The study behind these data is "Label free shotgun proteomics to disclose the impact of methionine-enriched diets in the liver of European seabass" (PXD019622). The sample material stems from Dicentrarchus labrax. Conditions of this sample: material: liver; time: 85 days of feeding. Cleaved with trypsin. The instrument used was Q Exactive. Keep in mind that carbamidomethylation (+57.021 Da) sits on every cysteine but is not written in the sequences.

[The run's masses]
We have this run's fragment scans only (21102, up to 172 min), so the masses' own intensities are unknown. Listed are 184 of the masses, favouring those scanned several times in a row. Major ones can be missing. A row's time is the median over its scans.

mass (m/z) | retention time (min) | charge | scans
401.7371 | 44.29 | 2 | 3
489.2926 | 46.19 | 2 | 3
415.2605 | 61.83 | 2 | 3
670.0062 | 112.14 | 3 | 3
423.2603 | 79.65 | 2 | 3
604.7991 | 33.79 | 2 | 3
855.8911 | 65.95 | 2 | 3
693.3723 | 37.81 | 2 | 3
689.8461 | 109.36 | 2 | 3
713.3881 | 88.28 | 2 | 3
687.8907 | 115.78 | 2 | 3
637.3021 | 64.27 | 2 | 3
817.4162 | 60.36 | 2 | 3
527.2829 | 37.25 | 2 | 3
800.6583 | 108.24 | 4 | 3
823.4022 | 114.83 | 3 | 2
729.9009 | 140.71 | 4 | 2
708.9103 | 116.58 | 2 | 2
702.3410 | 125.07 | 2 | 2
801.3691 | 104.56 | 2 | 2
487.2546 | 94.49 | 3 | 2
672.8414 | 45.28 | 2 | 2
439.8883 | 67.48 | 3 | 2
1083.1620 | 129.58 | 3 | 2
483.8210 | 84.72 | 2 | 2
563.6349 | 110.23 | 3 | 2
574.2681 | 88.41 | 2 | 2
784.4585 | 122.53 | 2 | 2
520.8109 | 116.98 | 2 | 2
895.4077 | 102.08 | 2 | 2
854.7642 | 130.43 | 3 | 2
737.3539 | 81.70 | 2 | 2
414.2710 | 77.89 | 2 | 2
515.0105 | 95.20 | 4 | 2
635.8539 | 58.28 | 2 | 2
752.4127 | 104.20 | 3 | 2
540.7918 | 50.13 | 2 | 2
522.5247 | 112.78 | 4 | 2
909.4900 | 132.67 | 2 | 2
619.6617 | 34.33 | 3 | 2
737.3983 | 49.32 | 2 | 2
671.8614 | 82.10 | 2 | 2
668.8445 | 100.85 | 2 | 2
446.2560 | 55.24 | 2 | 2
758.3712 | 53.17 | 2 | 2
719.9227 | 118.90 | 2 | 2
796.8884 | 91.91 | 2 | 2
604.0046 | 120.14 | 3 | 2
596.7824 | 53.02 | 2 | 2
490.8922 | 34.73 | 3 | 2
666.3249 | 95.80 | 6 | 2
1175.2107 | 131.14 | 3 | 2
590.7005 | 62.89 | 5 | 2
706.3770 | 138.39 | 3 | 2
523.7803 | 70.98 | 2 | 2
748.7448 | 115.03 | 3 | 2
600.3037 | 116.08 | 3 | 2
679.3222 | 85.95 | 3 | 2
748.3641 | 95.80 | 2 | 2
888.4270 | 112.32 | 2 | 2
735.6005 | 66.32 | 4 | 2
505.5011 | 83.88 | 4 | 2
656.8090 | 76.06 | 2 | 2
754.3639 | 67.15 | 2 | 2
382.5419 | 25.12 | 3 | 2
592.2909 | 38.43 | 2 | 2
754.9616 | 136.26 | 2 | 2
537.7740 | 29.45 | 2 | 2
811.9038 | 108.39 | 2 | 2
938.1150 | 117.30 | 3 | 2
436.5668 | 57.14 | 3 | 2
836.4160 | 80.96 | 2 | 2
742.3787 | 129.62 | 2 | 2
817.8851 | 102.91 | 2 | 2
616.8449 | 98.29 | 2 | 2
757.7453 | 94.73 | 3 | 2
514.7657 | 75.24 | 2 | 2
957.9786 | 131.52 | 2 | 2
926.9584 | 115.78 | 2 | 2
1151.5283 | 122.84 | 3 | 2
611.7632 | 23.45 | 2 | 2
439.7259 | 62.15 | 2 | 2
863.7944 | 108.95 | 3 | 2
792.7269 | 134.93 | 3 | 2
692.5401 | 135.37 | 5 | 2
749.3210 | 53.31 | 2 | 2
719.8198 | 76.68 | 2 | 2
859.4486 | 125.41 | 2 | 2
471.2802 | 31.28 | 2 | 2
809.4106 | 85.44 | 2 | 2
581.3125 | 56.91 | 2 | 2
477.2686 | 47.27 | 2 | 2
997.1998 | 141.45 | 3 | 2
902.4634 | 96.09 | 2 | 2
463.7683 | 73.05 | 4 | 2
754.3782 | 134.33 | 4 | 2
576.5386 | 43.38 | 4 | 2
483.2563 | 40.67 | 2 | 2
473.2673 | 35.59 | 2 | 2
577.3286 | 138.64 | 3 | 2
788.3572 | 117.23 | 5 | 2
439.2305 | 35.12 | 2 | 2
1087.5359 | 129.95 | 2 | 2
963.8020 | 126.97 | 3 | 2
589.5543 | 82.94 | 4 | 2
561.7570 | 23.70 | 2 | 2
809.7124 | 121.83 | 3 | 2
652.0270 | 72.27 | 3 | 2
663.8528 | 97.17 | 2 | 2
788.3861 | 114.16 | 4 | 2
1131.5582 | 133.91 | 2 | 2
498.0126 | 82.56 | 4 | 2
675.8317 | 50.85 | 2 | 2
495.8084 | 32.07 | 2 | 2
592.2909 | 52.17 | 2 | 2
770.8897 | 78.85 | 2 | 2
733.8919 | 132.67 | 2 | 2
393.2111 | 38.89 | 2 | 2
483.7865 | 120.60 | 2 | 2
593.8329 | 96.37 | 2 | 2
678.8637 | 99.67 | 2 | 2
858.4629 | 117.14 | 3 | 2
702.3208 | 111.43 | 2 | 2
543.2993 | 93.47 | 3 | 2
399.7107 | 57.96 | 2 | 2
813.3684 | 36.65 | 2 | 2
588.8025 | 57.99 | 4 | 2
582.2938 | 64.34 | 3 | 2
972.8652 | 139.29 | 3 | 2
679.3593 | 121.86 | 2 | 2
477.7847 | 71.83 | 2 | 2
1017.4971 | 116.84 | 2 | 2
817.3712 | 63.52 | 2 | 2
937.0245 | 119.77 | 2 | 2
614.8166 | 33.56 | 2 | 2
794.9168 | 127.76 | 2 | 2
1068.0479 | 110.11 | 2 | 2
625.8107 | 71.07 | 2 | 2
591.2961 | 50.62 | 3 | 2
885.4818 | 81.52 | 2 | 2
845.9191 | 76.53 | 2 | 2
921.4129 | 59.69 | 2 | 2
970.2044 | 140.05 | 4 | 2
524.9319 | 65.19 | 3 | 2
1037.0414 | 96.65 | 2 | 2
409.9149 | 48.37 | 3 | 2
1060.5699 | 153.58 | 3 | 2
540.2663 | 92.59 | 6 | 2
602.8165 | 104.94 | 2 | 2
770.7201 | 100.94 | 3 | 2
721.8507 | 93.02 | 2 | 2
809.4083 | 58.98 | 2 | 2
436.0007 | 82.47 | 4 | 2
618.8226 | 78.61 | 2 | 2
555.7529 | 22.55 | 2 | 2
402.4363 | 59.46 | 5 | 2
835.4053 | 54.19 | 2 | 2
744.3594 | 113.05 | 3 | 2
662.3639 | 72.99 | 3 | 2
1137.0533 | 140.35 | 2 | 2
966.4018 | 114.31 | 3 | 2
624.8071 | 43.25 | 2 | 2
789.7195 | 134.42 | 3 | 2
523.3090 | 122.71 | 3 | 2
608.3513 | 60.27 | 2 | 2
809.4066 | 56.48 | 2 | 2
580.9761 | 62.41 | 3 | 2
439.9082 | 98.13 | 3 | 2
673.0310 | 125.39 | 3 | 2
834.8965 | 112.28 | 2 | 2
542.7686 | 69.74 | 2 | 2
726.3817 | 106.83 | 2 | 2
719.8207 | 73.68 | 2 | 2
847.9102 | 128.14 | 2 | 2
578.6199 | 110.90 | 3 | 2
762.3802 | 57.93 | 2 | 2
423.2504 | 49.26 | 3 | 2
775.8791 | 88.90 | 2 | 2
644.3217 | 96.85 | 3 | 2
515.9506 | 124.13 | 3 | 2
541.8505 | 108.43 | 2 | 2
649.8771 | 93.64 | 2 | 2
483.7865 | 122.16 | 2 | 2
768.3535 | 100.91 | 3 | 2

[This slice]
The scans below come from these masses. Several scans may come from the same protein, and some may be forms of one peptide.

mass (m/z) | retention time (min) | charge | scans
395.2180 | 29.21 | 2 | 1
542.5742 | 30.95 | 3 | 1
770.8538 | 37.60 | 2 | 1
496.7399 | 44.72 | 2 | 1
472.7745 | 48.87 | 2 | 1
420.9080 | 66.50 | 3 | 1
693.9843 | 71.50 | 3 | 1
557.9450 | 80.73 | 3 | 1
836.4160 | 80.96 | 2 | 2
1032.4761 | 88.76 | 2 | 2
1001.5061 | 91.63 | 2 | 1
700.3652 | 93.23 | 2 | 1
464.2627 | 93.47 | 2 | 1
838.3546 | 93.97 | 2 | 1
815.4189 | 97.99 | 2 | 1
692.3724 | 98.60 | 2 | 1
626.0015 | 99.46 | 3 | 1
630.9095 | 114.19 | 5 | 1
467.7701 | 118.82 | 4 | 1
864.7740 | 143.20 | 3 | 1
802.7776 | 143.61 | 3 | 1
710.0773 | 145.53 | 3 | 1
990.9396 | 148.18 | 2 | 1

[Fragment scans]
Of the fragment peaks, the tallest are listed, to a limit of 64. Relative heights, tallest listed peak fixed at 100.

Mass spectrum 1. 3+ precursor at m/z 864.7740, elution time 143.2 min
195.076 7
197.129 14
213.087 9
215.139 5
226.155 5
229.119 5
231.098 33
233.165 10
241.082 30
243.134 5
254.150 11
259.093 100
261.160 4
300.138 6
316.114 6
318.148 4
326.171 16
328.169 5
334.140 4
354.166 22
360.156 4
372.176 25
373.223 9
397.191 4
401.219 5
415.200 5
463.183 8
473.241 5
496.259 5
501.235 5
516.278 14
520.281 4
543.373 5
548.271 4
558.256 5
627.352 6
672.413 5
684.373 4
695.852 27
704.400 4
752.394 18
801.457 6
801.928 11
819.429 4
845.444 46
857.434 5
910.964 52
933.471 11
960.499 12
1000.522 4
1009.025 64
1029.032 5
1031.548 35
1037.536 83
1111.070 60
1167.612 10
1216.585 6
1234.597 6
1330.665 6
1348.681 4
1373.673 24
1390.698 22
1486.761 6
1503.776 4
Assignments: 197.129 int PV, 215.139 int EI-CO, 229.119 int EV, 231.098 a_2, 233.165 int IF-CO, 241.082 b_2-H2O, 243.134 int EI, 254.150 int GPV, 259.093 b_2, 261.160 int IF, 300.138 int VMS-H2O, 318.148 int VMS, 328.169 int PVM, 354.166 b_3-H2O, 360.156 int PFD, 372.176 b_3, 401.219 int FGPV, 415.200 int PVMS, 473.241 int LPFD, 501.235 b_4-H2O, 516.278 y_8^2, 543.373 y_4, 558.256 b_5-H2O, 627.352 int PVMSVL, 672.413 y_5, 695.852 y_11^2, 752.394 y_12^2, 801.457 y_6, 801.928 y_13^2, 845.444 y_14^2, 910.964 y_15^2, 960.499 y_16^2, 1009.025 y_17^2, 1031.548 y_8, 1037.536 y_18^2, 1111.070 y_19^2, 1167.612 y_20^2, 1373.673 y_11-NH3, 1390.698 y_11, 1486.761 y_12-NH3, 1503.776 y_12
Sequence: EEIFGPVMSVLPFDTEEEVIRR
Match probability: 99%
Competing matches: n/a
From: Aldehyde dehydrogenase 9 family, member A1a, tandem duplicate 2 (LOC127350611, A0A8P4JYZ5)

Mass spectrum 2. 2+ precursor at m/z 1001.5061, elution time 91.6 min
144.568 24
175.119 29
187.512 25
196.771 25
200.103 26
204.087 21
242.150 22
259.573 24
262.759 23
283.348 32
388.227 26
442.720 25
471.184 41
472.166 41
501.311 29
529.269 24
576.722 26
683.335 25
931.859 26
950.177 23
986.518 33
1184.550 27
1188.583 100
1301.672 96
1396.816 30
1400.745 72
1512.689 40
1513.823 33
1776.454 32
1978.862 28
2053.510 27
Assignments: 175.119 y_1, 388.227 y_3, 471.184 b_5-H2O, 472.166 b_5-NH3, 501.311 y_4, 683.335 b_7-H2O, 986.518 y_8, 1188.583 y_10, 1301.672 y_11, 1400.745 y_12, 1513.823 y_13
Sequence: QTGSDIVLSDEQVELVNR
Match probability: 90%
Competing matches: n/a
From: Ribosome biogenesis protein BOP1 (BOP1, A0A8P4KJ14)

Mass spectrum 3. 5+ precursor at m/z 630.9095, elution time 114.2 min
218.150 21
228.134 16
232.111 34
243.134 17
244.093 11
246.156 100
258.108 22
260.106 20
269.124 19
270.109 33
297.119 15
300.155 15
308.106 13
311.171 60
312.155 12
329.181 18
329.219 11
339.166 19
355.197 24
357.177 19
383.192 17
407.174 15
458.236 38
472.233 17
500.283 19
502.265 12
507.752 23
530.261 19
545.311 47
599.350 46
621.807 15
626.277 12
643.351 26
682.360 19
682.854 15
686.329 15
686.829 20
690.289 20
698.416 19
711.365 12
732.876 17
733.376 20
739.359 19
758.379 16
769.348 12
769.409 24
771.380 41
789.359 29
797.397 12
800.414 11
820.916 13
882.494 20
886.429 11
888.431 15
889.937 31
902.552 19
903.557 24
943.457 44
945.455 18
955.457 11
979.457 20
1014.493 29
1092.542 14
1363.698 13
Assignments: 218.150 y_2, 228.134 int AGV, 258.108 b_3, 270.109 int PDG, 312.155 int VPD, 329.181 a_4, 339.166 b_4-H2O, 357.177 b_4, 383.192 int PDGL, 407.174 int FCV, 530.261 int PDGLF, 545.311 y_5, 626.277 b_7, 690.289 int PDGLFC, 711.365 a_8, 732.876 y_13^2, 733.376 y_13^2 13C, 739.359 b_8, 797.397 y_14^2, 886.429 b_9, 889.937 y_17^2, 979.457 y_8, 1092.542 y_9, 1363.698 y_12
Sequence: EAGVPDGLFCVVQGGAETGTLLCHHPMVAK
Match probability: 99%
Competing matches: n/a
From: Aldehyde dehydrogenase 9 family, member A1a, tandem duplicate 2 (LOC127350611, A0A8P4JYZ5)

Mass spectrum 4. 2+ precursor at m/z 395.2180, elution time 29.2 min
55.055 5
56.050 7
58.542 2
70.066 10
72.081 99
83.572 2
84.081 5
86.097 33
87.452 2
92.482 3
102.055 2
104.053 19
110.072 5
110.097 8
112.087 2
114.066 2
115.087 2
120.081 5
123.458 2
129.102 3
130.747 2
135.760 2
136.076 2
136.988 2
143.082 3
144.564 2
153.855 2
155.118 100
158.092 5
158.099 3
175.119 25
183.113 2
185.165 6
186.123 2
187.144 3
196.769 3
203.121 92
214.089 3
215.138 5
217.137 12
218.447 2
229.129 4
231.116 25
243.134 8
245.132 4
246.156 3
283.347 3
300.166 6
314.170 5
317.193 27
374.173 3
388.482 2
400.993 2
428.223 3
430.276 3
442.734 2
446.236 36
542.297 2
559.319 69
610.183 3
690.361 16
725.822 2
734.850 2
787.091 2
Assignments: 72.081 immonium V, 86.097 immonium L/I, 102.055 immonium E, 104.053 immonium M, 112.087 immonium R-NH3, 115.087 int AA-CO, 143.082 int AA, 158.092 y_1-NH3, 175.119 y_1, 203.121 a_2, 215.138 int LE-CO, 217.137 int ML-CO, 229.129 y_2-NH3, 231.116 b_2, 243.134 int LE, 245.132 int ML, 246.156 y_2, 300.166 y_3-NH3, 314.170 int LEA, 317.193 y_3, 374.173 int MLE, 428.223 y_4-H2O, 446.236 y_4, 542.297 y_5-NH3, 559.319 y_5, 690.361 y_6
Sequence: VMLEAAR
Match probability: 99%
Competing matches: n/a
From: Aldehyde dehydrogenase 9 family, member A1a, tandem duplicate 2 (LOC127350611, A0A8P4JYZ5)

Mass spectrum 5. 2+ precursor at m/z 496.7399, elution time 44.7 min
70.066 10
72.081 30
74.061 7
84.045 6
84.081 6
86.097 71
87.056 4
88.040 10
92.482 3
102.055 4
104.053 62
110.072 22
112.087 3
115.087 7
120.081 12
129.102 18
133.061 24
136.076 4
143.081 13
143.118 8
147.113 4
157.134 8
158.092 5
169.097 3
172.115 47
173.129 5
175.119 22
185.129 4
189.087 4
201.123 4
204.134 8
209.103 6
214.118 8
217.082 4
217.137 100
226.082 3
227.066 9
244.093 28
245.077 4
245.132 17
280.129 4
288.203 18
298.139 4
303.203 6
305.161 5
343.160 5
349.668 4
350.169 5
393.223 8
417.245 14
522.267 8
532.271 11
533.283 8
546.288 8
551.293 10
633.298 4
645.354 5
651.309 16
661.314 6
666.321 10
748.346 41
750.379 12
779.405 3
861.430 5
Assignments: 84.045 immonium E-H2O, 86.097 immonium L/I, 88.040 immonium D, 102.055 immonium E, 104.053 immonium M, 112.087 immonium R-NH3, 158.092 y_1-NH3, 173.129 int LS-CO, 175.119 y_1, 189.087 int SE-CO, 201.123 int LS, 217.082 int SE, 217.137 a_2, 227.066 int ED-H2O, 245.077 int ED, 245.132 b_2, 288.203 y_2, 417.245 y_3, 532.271 y_4, 661.314 y_5, 748.346 y_6, 861.430 y_7
Sequence: MLSEDELR
Match probability: 99%
Competing matches: n/a
From: a variant or close relative of ADP-ribosylation factor (arf2b, A0A8P4G0C7)
Likely co-fragmented peptide: AHGATIM(+15.99)AAVGDAVGK (3+), giving 147.113 y_1, 204.134 y_2, 209.103 b_2, 303.203 y_3, 546.288 y_6, 551.293 b_6, 645.354 y_7

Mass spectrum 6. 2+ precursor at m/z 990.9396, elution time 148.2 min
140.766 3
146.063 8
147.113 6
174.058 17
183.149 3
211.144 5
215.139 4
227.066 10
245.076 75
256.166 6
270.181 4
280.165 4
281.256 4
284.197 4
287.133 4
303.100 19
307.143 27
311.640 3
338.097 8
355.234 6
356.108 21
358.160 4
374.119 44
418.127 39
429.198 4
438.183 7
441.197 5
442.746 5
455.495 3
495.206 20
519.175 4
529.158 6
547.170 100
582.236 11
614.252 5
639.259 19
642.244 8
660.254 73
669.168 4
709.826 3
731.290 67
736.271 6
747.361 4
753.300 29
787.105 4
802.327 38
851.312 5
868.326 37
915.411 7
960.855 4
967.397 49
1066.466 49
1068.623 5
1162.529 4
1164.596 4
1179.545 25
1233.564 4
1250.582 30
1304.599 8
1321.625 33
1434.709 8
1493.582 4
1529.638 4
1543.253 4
Assignments: 146.063 a_1, 147.113 y_1, 174.058 b_1, 227.066 int ED-H2O, 245.076 int ED, 256.166 int IAA, 284.197 int ALV, 303.100 b_2, 307.143 y_2, 355.234 int AALV, 356.108 int EDE-H2O, 358.160 int DEI, 374.119 int EDE, 418.127 b_3, 429.198 int DEIA, 438.183 y_3, 495.206 y_4, 519.175 a_4, 529.158 b_4-H2O, 547.170 b_4, 582.236 y_5, 639.259 y_6, 642.244 b_5-H2O, 660.254 b_5, 731.290 b_6, 736.271 y_7-NH3, 753.300 y_7, 802.327 b_7, 868.326 y_8, 915.411 b_8, 967.397 y_9, 1066.466 y_10, 1162.529 y_11-NH3, 1179.545 y_11, 1233.564 y_12-NH3, 1250.582 y_12, 1304.599 y_13-NH3, 1321.625 y_13, 1434.709 y_14
Sequence: (+42.01)-MEDEIAALVVDNGSGMCK
Match probability: 99%
Competing matches: n/a
From: Actin (Q6YI33)

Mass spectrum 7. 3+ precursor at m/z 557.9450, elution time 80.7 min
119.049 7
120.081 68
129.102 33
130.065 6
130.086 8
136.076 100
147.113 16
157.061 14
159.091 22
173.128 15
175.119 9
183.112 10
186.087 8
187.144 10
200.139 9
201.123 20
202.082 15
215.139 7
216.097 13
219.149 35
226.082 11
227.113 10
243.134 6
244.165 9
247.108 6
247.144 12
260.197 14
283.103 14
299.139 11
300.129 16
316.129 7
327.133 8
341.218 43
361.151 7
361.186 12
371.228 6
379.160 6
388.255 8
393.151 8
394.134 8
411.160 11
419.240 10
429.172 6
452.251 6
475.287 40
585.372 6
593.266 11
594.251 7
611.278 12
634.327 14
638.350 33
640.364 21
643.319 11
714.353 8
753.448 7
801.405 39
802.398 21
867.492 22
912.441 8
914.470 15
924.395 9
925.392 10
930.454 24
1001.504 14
Assignments: 129.102 y_1-H2O, 130.086 y_1-NH3, 136.076 immonium Y, 147.113 y_1, 216.097 a_2, 226.082 b_2-H2O, 260.197 y_2, 283.103 b_3-H2O, 300.129 int NGQ, 361.151 int YSQ-H2O, 371.228 y_3-NH3, 379.160 int YSQ, 388.255 y_3, 411.160 b_4-H2O, 429.172 b_4, 475.287 y_4, 611.278 b_6-H2O, 638.350 y_5, 912.441 y_7-H2O, 930.454 y_7
Sequence: ENGQVTIEYYSQLK
Match probability: 99%
Competing matches: n/a
From: Aldehyde dehydrogenase 9 family, member A1a, tandem duplicate 2 (LOC127350611, A0A8P4JYZ5)
Likely co-fragmented peptide: ISLSATGFYR (2+), giving 175.119 y_1, 201.123 b_2, 643.319 y_5, 714.353 y_6, 914.470 y_8, 1001.504 y_9

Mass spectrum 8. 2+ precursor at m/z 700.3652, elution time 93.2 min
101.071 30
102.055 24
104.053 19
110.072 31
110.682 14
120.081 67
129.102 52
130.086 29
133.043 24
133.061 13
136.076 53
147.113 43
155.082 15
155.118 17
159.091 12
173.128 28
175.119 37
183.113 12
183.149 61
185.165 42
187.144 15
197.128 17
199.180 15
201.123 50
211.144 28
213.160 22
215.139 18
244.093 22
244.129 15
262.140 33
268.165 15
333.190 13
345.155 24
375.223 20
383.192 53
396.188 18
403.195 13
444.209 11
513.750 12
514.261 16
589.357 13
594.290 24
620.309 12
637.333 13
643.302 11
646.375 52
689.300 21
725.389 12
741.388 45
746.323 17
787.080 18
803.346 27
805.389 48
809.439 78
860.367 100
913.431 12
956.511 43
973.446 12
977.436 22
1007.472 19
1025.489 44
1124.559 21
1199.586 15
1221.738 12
Assignments: 101.071 immonium Q, 120.081 immonium F, 129.102 y_1-H2O, 130.086 y_1-NH3, 136.076 immonium Y, 147.113 y_1, 173.128 a_2, 183.113 b_2-H2O, 201.123 b_2, 244.129 y_2-H2O, 262.140 y_2, 375.223 y_3, 444.209 b_4, 589.357 y_5, 646.375 y_6, 809.439 y_7, 956.511 y_8, 1007.472 b_9-H2O, 1025.489 b_9, 1199.586 y_10
Sequence: LSDQFYGTLIDK
Match probability: 90%
Competing matches: n/a
From: Programmed cell death protein 6 (PDCD6, E6ZID5)

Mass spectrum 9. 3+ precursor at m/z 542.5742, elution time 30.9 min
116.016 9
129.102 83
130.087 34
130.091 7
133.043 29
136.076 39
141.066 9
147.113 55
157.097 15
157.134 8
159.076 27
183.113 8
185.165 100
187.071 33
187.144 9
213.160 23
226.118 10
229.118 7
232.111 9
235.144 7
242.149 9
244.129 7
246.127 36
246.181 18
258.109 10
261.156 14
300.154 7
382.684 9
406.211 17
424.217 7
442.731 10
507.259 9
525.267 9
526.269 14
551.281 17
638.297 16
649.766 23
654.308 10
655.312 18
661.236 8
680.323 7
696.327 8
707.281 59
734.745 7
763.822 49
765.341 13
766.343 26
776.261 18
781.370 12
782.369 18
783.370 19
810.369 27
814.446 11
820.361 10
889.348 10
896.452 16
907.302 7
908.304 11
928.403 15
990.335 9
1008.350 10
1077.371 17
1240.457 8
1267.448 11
Assignments: 129.102 y_1-H2O, 130.087 y_1-NH3, 133.043 immonium C(cam), 147.113 y_1, 185.165 a_2, 213.160 b_2, 246.181 y_2, 406.211 y_3, 424.217 b_4-H2O, 507.259 y_4, 638.297 y_5, 649.766 y_10^2, 707.281 y_11^2, 763.822 y_12^2
Sequence: VLDNCRDDMTCVK
Match probability: 99%
Competing matches: n/a
From: Aldehyde dehydrogenase 9 family, member A1a, tandem duplicate 2 (LOC127350611, A0A8P4JYZ5)

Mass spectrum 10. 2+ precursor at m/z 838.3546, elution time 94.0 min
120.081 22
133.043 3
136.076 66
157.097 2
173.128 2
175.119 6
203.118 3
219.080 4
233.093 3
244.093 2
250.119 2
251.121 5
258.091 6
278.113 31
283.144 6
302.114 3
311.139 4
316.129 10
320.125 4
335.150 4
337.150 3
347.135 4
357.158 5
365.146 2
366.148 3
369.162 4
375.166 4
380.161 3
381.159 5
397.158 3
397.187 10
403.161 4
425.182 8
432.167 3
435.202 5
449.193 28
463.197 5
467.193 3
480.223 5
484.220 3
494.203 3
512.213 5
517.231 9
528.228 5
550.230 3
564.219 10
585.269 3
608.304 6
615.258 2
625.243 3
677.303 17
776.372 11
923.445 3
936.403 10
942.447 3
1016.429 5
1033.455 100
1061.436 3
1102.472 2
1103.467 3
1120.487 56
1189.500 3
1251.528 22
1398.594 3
Assignments: 120.081 immonium F, 133.043 immonium C(cam), 136.076 immonium Y, 175.119 y_1, 219.080 int MS, 250.119 a_3, 258.091 int PC, 278.113 b_3, 283.144 int YF-CO, 311.139 int YF, 335.150 y_2, 357.158 int PCV, 366.148 int FMS, 397.187 a_4, 425.182 b_4, 432.167 y_3-NH3, 449.193 y_3, 517.231 y_8^2, 564.219 y_4, 585.269 int PCVLD, 625.243 b_6-H2O, 677.303 y_5, 776.372 y_6, 936.403 y_7, 1016.429 y_8-NH3, 1033.455 y_8, 1102.472 y_9-H2O, 1103.467 y_9-NH3, 1120.487 y_9, 1251.528 y_10, 1398.594 y_11
Sequence: GGYFMSPCVLDNCR
Match probability: 99%
Competing matches: n/a
From: Aldehyde dehydrogenase 9 family, member A1a, tandem duplicate 2 (LOC127350611, A0A8P4JYZ5)

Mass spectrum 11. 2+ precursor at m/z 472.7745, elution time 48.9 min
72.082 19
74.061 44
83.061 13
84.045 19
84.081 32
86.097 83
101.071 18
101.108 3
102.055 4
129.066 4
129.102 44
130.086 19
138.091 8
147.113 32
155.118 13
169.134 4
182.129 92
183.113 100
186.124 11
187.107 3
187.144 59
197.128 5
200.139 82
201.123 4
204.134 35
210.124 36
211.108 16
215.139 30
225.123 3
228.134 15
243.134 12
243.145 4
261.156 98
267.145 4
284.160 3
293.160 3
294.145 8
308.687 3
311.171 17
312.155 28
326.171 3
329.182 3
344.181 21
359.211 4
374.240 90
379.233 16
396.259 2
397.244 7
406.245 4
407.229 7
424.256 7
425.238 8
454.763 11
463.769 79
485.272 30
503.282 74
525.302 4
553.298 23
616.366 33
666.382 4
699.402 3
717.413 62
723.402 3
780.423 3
Assignments: 72.082 immonium V, 74.061 immonium T, 84.045 immonium E-H2O, 84.081 immonium K-NH3, 86.097 immonium L/I, 101.071 a_1, 101.108 immonium K, 102.055 immonium E, 129.102 y_1-H2O, 130.086 y_1-NH3, 147.113 y_1, 183.113 int VT-H2O, 186.124 y_2-H2O, 187.107 y_2-NH3, 187.144 int TL-CO, 197.128 int TL-H2O, 200.139 a_2, 201.123 int VT, 204.134 y_2, 210.124 b_2-H2O, 211.108 b_2-NH3, 215.139 int TL, 225.123 int LE-H2O, 228.134 b_2, 243.134 int LE, 243.145 y_3-H2O, 261.156 y_3, 308.687 y_6^2, 311.171 b_3-H2O, 312.155 b_3-NH3, 326.171 int TLE-H2O, 329.182 b_3, 344.181 int TLE, 359.211 y_7^2, 374.240 y_4, 424.256 b_4-H2O, 425.238 b_4-NH3, 463.769 parent-H2O^2, 485.272 y_5-H2O, 503.282 y_5, 553.298 b_5-H2O, 616.366 y_6, 666.382 b_6-H2O, 699.402 y_7-H2O, 717.413 y_7, 723.402 b_7-H2O, 780.423 b_8-H2O
Sequence: QVTLELGGK
Match probability: 99%
Competing matches: n/a
From: Aldehyde dehydrogenase 9 family, member A1a, tandem duplicate 2 (LOC127350611, A0A8P4JYZ5)

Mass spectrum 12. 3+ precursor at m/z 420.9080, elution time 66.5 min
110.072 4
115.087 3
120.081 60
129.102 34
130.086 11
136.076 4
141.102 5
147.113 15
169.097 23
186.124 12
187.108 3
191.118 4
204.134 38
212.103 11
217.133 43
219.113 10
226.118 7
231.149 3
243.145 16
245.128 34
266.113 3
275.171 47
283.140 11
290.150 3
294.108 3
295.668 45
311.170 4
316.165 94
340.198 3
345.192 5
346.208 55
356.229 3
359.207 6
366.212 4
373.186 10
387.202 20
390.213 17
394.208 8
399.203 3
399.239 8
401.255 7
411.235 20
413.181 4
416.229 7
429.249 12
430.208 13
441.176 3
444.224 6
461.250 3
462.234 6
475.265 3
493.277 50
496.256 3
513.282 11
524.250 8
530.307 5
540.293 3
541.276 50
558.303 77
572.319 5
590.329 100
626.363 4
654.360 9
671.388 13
Assignments: 120.081 immonium F, 129.102 y_1-H2O, 130.086 y_1-NH3, 141.102 int PA-CO, 147.113 y_1, 169.097 int PA, 186.124 y_2-H2O, 187.108 y_2-NH3, 191.118 int AF-CO, 204.134 y_2, 212.103 int NP, 217.133 int PF-CO, 219.113 int AF, 226.118 b_2-NH3, 243.145 b_2, 245.128 int PF, 275.171 y_3, 283.140 int NPA, 290.150 int FAA, 295.668 y_6^2, 316.165 int PAF, 340.198 b_3, 346.208 y_4, 387.202 int PFAA, 394.208 b_4-NH3, 411.235 b_4, 429.249 int PAFL, 430.208 int NPAF, 444.224 int PFAAG, 493.277 y_5, 530.307 a_5, 540.293 b_5-H2O, 541.276 b_5-NH3, 558.303 b_5, 590.329 y_6, 654.360 b_6-NH3, 671.388 b_6
Sequence: KNPAFLPFAAGK
Match probability: 99%
Competing matches: n/a
From: Cytochrome P450 2G1 (LOC127363091, A0A8C4ENN1)

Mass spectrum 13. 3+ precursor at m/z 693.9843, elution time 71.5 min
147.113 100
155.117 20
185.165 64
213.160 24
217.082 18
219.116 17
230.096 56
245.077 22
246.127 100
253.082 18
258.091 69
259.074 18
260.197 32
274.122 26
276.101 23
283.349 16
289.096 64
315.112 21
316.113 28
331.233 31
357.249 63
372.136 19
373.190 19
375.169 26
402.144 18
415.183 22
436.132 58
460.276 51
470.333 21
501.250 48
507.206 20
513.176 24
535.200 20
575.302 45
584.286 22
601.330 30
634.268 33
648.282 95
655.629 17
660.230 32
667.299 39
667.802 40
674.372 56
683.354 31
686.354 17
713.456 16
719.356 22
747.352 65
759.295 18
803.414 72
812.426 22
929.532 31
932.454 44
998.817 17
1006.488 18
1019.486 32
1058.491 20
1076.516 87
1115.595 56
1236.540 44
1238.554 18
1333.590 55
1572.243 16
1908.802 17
Assignments: 147.113 y_1, 185.165 a_2, 213.160 b_2, 217.082 int SE, 230.096 int PC-CO, 245.077 int DE, 246.127 int LC-CO, 258.091 int PC, 260.197 y_2, 274.122 int LC, 276.101 int QM(+15.99), 289.096 int CQ, 315.112 int PCG, 316.113 int DEA, 331.233 y_3, 373.190 b_3, 375.169 int QM(+15.99)V, 402.144 int PCGS, 415.183 int VDEA, 436.132 int CQM(+15.99), 460.276 y_4, 501.250 b_4, 535.200 int CQM(+15.99)V, 575.302 y_5, 584.286 b_5-CH4SO, 648.282 b_5, 660.230 int PCGSEE, 667.299 y_12^2, 667.802 y_12^2 13C, 674.372 y_6, 683.354 b_6-CH4SO, 719.356 a_6, 747.352 b_6, 803.414 y_7, 932.454 y_8, 1019.486 y_9, 1058.491 y_10-H2O, 1076.516 y_10, 1236.540 y_11, 1333.590 y_12
Sequence: VLCQM(+15.99)VPCGSEEVDEAIK
Match probability: 99%
Competing matches: n/a
From: Aldehyde dehydrogenase 9 family, member A1a, tandem duplicate 2 (LOC127350611, A0A8P4JYZ5)

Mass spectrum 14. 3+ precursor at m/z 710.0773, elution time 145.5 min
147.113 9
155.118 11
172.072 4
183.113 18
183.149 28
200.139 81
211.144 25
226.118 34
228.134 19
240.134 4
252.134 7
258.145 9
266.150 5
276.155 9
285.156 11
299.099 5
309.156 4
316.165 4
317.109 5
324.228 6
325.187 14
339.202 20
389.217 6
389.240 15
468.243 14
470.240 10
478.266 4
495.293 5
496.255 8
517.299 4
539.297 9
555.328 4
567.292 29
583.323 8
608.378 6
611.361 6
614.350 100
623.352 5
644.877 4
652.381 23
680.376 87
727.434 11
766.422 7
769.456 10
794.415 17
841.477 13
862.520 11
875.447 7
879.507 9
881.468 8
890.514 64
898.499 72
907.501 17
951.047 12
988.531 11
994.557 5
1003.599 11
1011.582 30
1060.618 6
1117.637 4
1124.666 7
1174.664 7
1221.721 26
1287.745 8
Assignments: 147.113 y_1, 172.072 int GN, 183.149 int LP-CO, 200.139 a_2, 211.144 int LP, 226.118 int PQ, 228.134 b_2, 252.134 int PPG, 258.145 y_2-H2O, 276.155 y_2, 285.156 int IGN, 316.165 int PFA, 324.228 int LPL, 325.187 b_3, 339.202 int LPQ, 389.240 y_3, 468.243 int PQIE, 470.240 int PGPFA, 495.293 int PLIGN, 496.255 int PPGPF, 517.299 y_4, 567.292 int PPGPFA, 583.323 int PGPFAL, 608.378 int PLIGNL, 611.361 y_11^2, 614.350 y_5, 727.434 y_6, 766.422 a_8, 794.415 b_8, 841.477 y_7, 879.507 a_9, 881.468 y_8-NH3, 898.499 y_8, 907.501 b_9, 951.047 y_18^2, 994.557 y_9-NH3, 1011.582 y_9, 1117.637 b_11, 1124.666 y_10, 1221.721 y_11, 1287.745 b_13
Sequence: NLPPGPFALPLIGNLPQIEK
Match probability: 99%
Competing matches: n/a
From: Cytochrome P450 2G1 (LOC127363091, A0A8C4ENN1)

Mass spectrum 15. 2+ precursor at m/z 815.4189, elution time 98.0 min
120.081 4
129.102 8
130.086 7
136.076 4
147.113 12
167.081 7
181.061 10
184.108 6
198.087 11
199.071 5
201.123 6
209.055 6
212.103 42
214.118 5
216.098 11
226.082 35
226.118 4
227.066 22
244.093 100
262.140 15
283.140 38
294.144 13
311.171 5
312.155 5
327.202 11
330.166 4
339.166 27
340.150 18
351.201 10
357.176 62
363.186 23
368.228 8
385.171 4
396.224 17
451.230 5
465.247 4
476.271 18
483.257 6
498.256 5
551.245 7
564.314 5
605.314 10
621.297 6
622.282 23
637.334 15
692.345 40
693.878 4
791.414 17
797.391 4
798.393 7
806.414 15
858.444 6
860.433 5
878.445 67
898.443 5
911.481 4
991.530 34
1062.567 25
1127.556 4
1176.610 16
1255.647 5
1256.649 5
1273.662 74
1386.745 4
Assignments: 129.102 y_1-H2O, 130.086 y_1-NH3, 147.113 y_1, 184.108 int PN-CO, 201.123 int LS, 212.103 int PN, 216.098 a_2, 226.082 b_2-H2O, 227.066 b_2-NH3, 244.093 b_2, 262.140 y_2, 283.140 int PNA, 312.155 int SEL-H2O, 330.166 int SEL, 339.166 b_3-H2O, 340.150 b_3-NH3, 357.176 b_3, 363.186 y_3, 396.224 int LPNA, 476.271 y_4, 483.257 int PNALS, 551.245 b_5-NH3, 605.314 y_5, 621.297 b_6-H2O, 622.282 b_6-NH3, 637.334 y_12^2, 692.345 y_6, 693.878 y_13^2, 791.414 y_7, 806.414 parent-H2O^2, 860.433 y_8-H2O, 878.445 y_8, 991.530 y_9, 1062.567 y_10, 1176.610 y_11, 1255.647 y_12-H2O, 1256.649 y_12-H2O 13C, 1273.662 y_12, 1386.745 y_13
Sequence: QDLPNALSVSELTDK
Match probability: 99%
Competing matches: n/a
From: a variant or close relative of ADP-ribosylation factor (arf2b, A0A8P4G0C7)

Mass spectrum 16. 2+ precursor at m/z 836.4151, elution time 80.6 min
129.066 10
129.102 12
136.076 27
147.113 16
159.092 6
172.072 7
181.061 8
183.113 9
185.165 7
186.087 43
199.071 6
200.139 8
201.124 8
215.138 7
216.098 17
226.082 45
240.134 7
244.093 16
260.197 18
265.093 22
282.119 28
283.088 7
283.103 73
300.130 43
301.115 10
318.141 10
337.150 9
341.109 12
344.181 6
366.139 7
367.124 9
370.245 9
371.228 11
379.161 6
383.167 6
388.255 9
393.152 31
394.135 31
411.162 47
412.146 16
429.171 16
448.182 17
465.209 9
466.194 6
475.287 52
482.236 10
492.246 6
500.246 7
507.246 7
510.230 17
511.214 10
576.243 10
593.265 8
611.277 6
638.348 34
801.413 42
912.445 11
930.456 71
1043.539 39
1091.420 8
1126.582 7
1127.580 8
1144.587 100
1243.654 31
The same neutral mass as scan 7, in a different charge state and at about the same time. The peaks in common include that scan's b_4, y_1, y_2, y_3, y_4, y_5 and y_7.
Assignments: 129.102 y_1-H2O, 136.076 immonium Y, 147.113 y_1, 172.072 int NG, 183.113 int VT-H2O, 186.087 int GQ, 201.124 int VT, 215.138 int TI, 216.098 a_2, 226.082 b_2-H2O, 244.093 b_2, 260.197 y_2, 283.103 b_3-H2O, 300.130 int NGQ, 301.115 b_3, 344.181 int TIE, 370.245 y_3-H2O, 371.228 y_3-NH3, 379.161 int YSQ, 388.255 y_3, 411.162 b_4-H2O, 412.146 b_4-NH3, 429.171 b_4, 475.287 y_4, 492.246 int YSQL, 507.246 int TIEY, 510.230 b_5-H2O, 511.214 b_5-NH3, 611.277 b_6-H2O, 638.348 y_5, 801.413 y_6, 912.445 y_7-H2O, 930.456 y_7, 1043.539 y_8, 1126.582 y_9-H2O, 1127.580 y_9-H2O 13C, 1144.587 y_9, 1243.654 y_10
Sequence: ENGQVTIEYYSQLK
Match probability: 99%
Competing matches: n/a
From: Aldehyde dehydrogenase 9 family, member A1a, tandem duplicate 2 (LOC127350611, A0A8P4JYZ5)

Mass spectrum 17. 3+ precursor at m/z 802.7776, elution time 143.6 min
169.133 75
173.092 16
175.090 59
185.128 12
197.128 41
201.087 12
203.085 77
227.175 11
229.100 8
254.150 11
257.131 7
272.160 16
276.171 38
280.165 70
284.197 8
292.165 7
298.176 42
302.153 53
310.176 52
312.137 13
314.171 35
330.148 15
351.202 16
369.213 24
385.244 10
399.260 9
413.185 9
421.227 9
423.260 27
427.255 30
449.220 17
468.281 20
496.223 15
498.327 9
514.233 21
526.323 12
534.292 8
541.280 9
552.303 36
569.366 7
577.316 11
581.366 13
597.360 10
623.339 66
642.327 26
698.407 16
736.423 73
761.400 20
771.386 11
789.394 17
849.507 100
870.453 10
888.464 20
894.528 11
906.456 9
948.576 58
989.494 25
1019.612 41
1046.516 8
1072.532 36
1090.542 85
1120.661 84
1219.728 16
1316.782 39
Assignments: 169.133 int PV-CO, 173.092 int TA, 175.090 a_2, 185.128 int LA, 197.128 int PV, 201.087 int AE, 203.085 b_2, 227.175 int IL, 229.100 int PM, 254.150 int VTA-H2O, 272.160 int VTA, 276.171 int FK, 280.165 int TPV-H2O, 284.197 int AVI, 292.165 y_2-H2O, 298.176 int TPV, 302.153 b_3, 310.176 y_2, 312.137 int PMT-H2O, 314.171 int LAE, 330.148 int PMT, 369.213 int PVTA, 385.244 int TAVI, 413.185 int PSPM, 421.227 a_4, 423.260 y_3, 427.255 int ILAE, 449.220 b_4, 468.281 int PVTAV, 514.233 int PSPMT, 534.292 y_4-H2O, 552.303 y_4, 577.316 b_5, 581.366 int PVTAVI, 623.339 y_5, 736.423 y_6, 761.400 b_7, 849.507 y_7, 948.576 y_8, 989.494 b_9, 1019.612 y_9, 1072.532 b_10-H2O, 1090.542 b_10, 1120.661 y_10, 1219.728 y_11, 1316.782 y_12
Sequence: AMVFKPSPMTPVTAVILAEIYK
Match probability: 99%
Competing matches: n/a
From: Aldehyde dehydrogenase 9 family, member A1a, tandem duplicate 2 (LOC127350611, A0A8P4JYZ5)

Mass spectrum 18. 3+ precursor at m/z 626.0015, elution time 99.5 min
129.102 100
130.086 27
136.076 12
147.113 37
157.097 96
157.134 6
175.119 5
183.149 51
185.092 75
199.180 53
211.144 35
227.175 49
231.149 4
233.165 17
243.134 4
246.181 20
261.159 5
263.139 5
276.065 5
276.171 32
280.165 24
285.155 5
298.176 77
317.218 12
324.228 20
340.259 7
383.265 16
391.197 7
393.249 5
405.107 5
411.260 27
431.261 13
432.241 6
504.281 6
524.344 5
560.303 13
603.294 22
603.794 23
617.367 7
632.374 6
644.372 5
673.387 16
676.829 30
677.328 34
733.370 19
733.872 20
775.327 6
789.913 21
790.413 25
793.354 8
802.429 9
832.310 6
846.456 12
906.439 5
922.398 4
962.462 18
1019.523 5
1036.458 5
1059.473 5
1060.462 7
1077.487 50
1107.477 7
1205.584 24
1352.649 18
Assignments: 129.102 y_1-H2O, 130.086 y_1-NH3, 147.113 y_1, 157.097 a_2, 183.149 int PL-CO, 185.092 b_2, 199.180 int LL-CO, 211.144 int PL, 227.175 int LL, 233.165 int IF-CO, 243.134 int EL, 246.181 y_2, 261.159 int IF, 276.065 int DC, 276.171 int FK, 280.165 b_3-H2O, 285.155 int NAV, 298.176 b_3, 317.218 y_3, 324.228 int PLL, 340.259 int LLI, 383.265 a_4, 391.197 int FKD, 393.249 b_4-H2O, 405.107 int DCE, 411.260 b_4, 431.261 y_4, 504.281 int IFKD, 524.344 b_5, 560.303 y_5, 603.294 y_10^2, 603.794 y_10^2 13C, 673.387 y_6, 676.829 y_11^2, 677.328 y_11^2 13C, 733.370 y_12^2, 733.872 y_12^2 13C, 789.913 y_13^2, 790.413 y_13^2 13C, 802.429 y_7, 846.456 y_14^2, 962.462 y_8, 1059.473 y_9-H2O, 1060.462 y_9-NH3, 1077.487 y_9, 1205.584 y_10, 1352.649 y_11
Sequence: SPLLIFKDCELENAVK
Match probability: 99%
Competing matches: n/a
From: Aldehyde dehydrogenase 9 family, member A1a, tandem duplicate 2 (LOC127350611, A0A8P4JYZ5)

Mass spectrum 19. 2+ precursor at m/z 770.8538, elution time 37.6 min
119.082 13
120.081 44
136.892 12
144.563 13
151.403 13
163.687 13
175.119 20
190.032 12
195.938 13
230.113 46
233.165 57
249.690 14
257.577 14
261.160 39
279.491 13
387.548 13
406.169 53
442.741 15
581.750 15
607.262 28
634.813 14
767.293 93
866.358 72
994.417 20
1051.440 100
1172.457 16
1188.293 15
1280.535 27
Assignments: 120.081 immonium F, 175.119 y_1, 230.113 int TQ, 233.165 a_2, 261.160 b_2, 607.262 y_5, 767.293 y_6, 866.358 y_7, 994.417 y_8, 1051.440 y_9, 1280.535 y_11
Sequence: FLTQGQVCCNGTR
Match probability: 99%
Competing matches: n/a
From: Aldehyde dehydrogenase 9 family, member A1a, tandem duplicate 2 (LOC127350611, A0A8P4JYZ5)

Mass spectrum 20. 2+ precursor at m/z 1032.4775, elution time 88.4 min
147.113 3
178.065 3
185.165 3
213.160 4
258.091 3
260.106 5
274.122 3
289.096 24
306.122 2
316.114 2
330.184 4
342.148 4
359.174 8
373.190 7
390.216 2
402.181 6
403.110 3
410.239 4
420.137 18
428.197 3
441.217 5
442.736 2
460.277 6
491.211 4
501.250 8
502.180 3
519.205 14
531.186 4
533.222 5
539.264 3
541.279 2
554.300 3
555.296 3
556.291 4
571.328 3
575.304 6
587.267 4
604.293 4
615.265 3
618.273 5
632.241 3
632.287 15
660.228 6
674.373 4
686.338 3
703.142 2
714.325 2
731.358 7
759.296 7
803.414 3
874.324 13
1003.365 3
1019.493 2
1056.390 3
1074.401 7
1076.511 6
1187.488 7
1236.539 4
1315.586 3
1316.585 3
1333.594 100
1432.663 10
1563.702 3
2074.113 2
Against scan 13, the neutral mass is about 15.99 Da lighter. Shared peaks include that scan's y_4, y_5, y_6, y_7, y_9, y_10, y_11 and y_12. Shifted by that mass: scan 13's b_5 to 632.287, b_6 to 731.358.
Assignments: 147.113 y_1, 185.165 a_2, 213.160 b_2, 258.091 int PC, 260.106 int QM, 274.122 int LC, 289.096 int CQ, 316.114 int DEA, 359.174 int QMV, 373.190 b_3, 402.181 int LCQ, 420.137 int CQM, 460.277 y_4, 501.250 b_4, 519.205 int CQMV, 531.186 int PCGSE, 533.222 int LCQM, 575.304 y_5, 604.293 a_5, 615.265 b_5-NH3, 632.287 b_5, 660.228 int PCGSEE, 674.373 y_6, 714.325 b_6-NH3, 731.358 b_6, 803.414 y_7, 1019.493 y_9, 1076.511 y_10, 1236.539 y_11, 1315.586 y_12-H2O, 1316.585 y_12-H2O 13C, 1333.594 y_12, 1432.663 y_13, 1563.702 y_14
Sequence: VLCQMVPCGSEEVDEAIK
Match probability: 99%
Competing matches: n/a
From: Aldehyde dehydrogenase 9 family, member A1a, tandem duplicate 2 (LOC127350611, A0A8P4JYZ5)

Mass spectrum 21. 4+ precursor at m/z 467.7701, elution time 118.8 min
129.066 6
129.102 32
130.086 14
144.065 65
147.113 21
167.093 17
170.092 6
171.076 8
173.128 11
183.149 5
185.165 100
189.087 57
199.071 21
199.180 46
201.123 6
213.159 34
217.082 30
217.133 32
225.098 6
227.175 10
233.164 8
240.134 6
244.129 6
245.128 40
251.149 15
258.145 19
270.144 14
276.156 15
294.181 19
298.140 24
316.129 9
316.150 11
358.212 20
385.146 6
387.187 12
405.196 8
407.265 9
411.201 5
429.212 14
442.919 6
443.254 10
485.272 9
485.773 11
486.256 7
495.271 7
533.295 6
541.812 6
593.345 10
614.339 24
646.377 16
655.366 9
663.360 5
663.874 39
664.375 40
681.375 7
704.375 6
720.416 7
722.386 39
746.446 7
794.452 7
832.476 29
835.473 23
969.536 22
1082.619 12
Assignments: 129.102 y_1-H2O, 130.086 y_1-NH3, 147.113 y_1, 189.087 a_2, 199.071 b_2-H2O, 217.082 b_2, 258.145 y_2-H2O, 276.156 y_2, 298.140 b_3-H2O, 316.150 b_3, 358.212 int IPF, 387.187 y_3-H2O, 405.196 y_3, 442.919 y_11^3, 485.272 y_8^2, 495.271 int PFLH, 533.295 y_4, 541.812 y_9^2, 646.377 y_5, 655.366 y_11-NH3^2, 663.874 y_11^2, 664.375 y_11^2 13C, 681.375 int PFLHSV, 720.416 y_12^2, 832.476 y_7, 969.536 y_8, 1082.619 y_9
Sequence: DTVIIPFLHSVLKEEK
Match probability: 99%
Competing matches: n/a
From: Cytochrome P450 2G1 (LOC127363091, A0A8C4ENN1)

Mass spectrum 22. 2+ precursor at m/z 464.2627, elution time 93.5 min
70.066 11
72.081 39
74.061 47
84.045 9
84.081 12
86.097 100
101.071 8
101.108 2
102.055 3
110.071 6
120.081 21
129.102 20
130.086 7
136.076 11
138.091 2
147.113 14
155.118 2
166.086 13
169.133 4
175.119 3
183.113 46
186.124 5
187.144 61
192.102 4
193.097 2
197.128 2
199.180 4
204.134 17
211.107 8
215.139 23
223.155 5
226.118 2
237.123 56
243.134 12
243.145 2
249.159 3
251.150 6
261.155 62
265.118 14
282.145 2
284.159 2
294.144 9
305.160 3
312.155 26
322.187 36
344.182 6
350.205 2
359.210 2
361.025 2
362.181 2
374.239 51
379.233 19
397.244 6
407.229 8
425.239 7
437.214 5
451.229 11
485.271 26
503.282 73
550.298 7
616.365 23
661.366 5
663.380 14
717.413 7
Against scan 11, the neutral mass is about 17.02 Da lighter. Recurring here: scan 11's y_1, y_2, y_3, y_4, y_5, y_6, y_7 and y_7^2. Shifted by that mass: scan 11's b_2 to 211.107, b_3 to 312.155.
Assignments: 72.081 immonium V, 74.061 immonium T, 84.045 a_1, 84.081 immonium K-NH3, 86.097 immonium L/I, 101.071 immonium Q, 101.108 immonium K, 102.055 immonium E, 129.102 y_1-H2O, 130.086 y_1-NH3, 147.113 y_1, 183.113 a_2, 186.124 y_2-H2O, 187.144 int TL-CO, 193.097 b_2-H2O, 197.128 int TL-H2O, 204.134 y_2, 211.107 b_2, 215.139 int TL, 243.134 int LE, 243.145 y_3-H2O, 261.155 y_3, 284.159 a_3, 294.144 b_3-H2O, 312.155 b_3, 344.182 int TLE, 350.205 y_7-H2O^2, 359.210 y_7^2, 374.239 y_4, 397.244 a_4, 407.229 b_4-H2O, 425.239 b_4, 485.271 y_5-H2O, 503.282 y_5, 616.365 y_6, 717.413 y_7
Sequence: (-17.03)-QVTLELGGK
Match probability: 99%
Competing matches: n/a
From: Aldehyde dehydrogenase 9 family, member A1a, tandem duplicate 2 (LOC127350611, A0A8P4JYZ5)

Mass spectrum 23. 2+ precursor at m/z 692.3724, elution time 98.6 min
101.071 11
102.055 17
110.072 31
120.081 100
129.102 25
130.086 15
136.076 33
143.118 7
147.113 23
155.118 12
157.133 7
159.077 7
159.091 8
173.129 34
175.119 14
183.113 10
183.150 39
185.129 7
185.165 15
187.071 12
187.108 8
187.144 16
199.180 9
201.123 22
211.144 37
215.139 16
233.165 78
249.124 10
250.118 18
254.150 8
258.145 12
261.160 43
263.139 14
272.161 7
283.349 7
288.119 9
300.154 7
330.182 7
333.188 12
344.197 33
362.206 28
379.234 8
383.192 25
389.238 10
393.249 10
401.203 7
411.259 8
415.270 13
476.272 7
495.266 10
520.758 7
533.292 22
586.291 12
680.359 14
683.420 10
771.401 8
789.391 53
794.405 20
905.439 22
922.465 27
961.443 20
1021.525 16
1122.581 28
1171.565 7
Assignments: 101.071 immonium Q, 102.055 immonium E, 120.081 immonium F, 129.102 y_1-H2O, 130.086 y_1-NH3, 147.113 y_1, 173.129 int TV-CO, 183.113 int TV-H2O, 201.123 int TV, 233.165 a_2, 249.124 int FT, 258.145 y_2-H2O, 261.160 b_2, 344.197 b_3-H2O, 362.206 b_3, 389.238 y_3, 476.272 y_4, 533.292 y_5, 680.359 y_6, 794.405 y_7, 905.439 y_8-NH3, 922.465 y_8, 1021.525 y_9, 1122.581 y_10
Sequence: LFTVQNFGSLEK at M+1
Match probability: 90%
Competing matches: n/a
From: Collagen type VI alpha 6 chain (LOC127362922, A0A8P4GET1)

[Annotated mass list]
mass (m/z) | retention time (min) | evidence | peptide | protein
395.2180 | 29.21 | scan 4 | VMLEAAR | Aldehyde dehydrogenase 9 family, member A1a, tandem duplicate 2 (A0A8P4JYZ5)
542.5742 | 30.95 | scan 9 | VLDNCRDDMTCVK | Aldehyde dehydrogenase 9 family, member A1a, tandem duplicate 2 (A0A8P4JYZ5)
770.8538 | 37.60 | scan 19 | FLTQGQVCCNGTR | Aldehyde dehydrogenase 9 family, member A1a, tandem duplicate 2 (A0A8P4JYZ5)
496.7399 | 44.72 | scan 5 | MLSEDELR | a variant or close relative of arf2b
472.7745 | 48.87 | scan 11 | QVTLELGGK | Aldehyde dehydrogenase 9 family, member A1a, tandem duplicate 2 (A0A8P4JYZ5)
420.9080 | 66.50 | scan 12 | KNPAFLPFAAGK | Cytochrome P450 2G1 (A0A8C4ENN1)
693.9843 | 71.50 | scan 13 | VLCQM(+15.99)VPCGSEEVDEAIK | Aldehyde dehydrogenase 9 family, member A1a, tandem duplicate 2 (A0A8P4JYZ5)
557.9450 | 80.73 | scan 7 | ENGQVTIEYYSQLK | Aldehyde dehydrogenase 9 family, member A1a, tandem duplicate 2 (A0A8P4JYZ5)
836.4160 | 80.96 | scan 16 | ENGQVTIEYYSQLK | Aldehyde dehydrogenase 9 family, member A1a, tandem duplicate 2 (A0A8P4JYZ5)
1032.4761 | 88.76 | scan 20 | VLCQMVPCGSEEVDEAIK | Aldehyde dehydrogenase 9 family, member A1a, tandem duplicate 2 (A0A8P4JYZ5)
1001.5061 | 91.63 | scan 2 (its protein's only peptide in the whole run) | QTGSDIVLSDEQVELVNR | BOP1 (rests on one peptide)
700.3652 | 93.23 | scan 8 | LSDQFYGTLIDK | PDCD6
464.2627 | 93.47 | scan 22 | (-17.03)-QVTLELGGK | Aldehyde dehydrogenase 9 family, member A1a, tandem duplicate 2 (A0A8P4JYZ5)
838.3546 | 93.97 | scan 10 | GGYFMSPCVLDNCR | Aldehyde dehydrogenase 9 family, member A1a, tandem duplicate 2 (A0A8P4JYZ5)
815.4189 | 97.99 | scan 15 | QDLPNALSVSELTDK | a variant or close relative of arf2b
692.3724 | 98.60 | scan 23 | LFTVQNFGSLEK at M+1 | Collagen type VI alpha 6 chain (A0A8P4GET1)
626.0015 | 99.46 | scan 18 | SPLLIFKDCELENAVK | Aldehyde dehydrogenase 9 family, member A1a, tandem duplicate 2 (A0A8P4JYZ5)
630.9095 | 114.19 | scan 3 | EAGVPDGLFCVVQGGAETGTLLCHHPMVAK | Aldehyde dehydrogenase 9 family, member A1a, tandem duplicate 2 (A0A8P4JYZ5)
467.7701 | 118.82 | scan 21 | DTVIIPFLHSVLKEEK | Cytochrome P450 2G1 (A0A8C4ENN1)
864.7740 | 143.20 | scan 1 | EEIFGPVMSVLPFDTEEEVIRR | Aldehyde dehydrogenase 9 family, member A1a, tandem duplicate 2 (A0A8P4JYZ5)
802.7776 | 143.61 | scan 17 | AMVFKPSPMTPVTAVILAEIYK | Aldehyde dehydrogenase 9 family, member A1a, tandem duplicate 2 (A0A8P4JYZ5)
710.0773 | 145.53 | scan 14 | NLPPGPFALPLIGNLPQIEK | Cytochrome P450 2G1 (A0A8C4ENN1)
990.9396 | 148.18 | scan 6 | (+42.01)-MEDEIAALVVDNGSGMCK | Actin (Q6YI33)

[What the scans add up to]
- Scans 1, 3, 4, 7, 9, 10, 11, 13, 16, 17, 18, 19, 20 and 22: 11 peptides of Aldehyde dehydrogenase 9 family, member A1a, tandem duplicate 2 (LOC127350611, A0A8P4JYZ5). These scans cover residues 91-108, 128-134, 228-279, 302-326, 333-345, 421-463 and 520-533 of its 546 residues.
- Scans 5 and 15: 2 peptides of ADP-ribosylation factor (arf2b, A0A8P4G0C7) or of its close relatives.
- Scans 12, 14 and 21: 3 peptides of Cytochrome P450 2G1 (LOC127363091, A0A8C4ENN1). These scans cover residues 27-46, 386-401 and 423-434 of its 492 residues.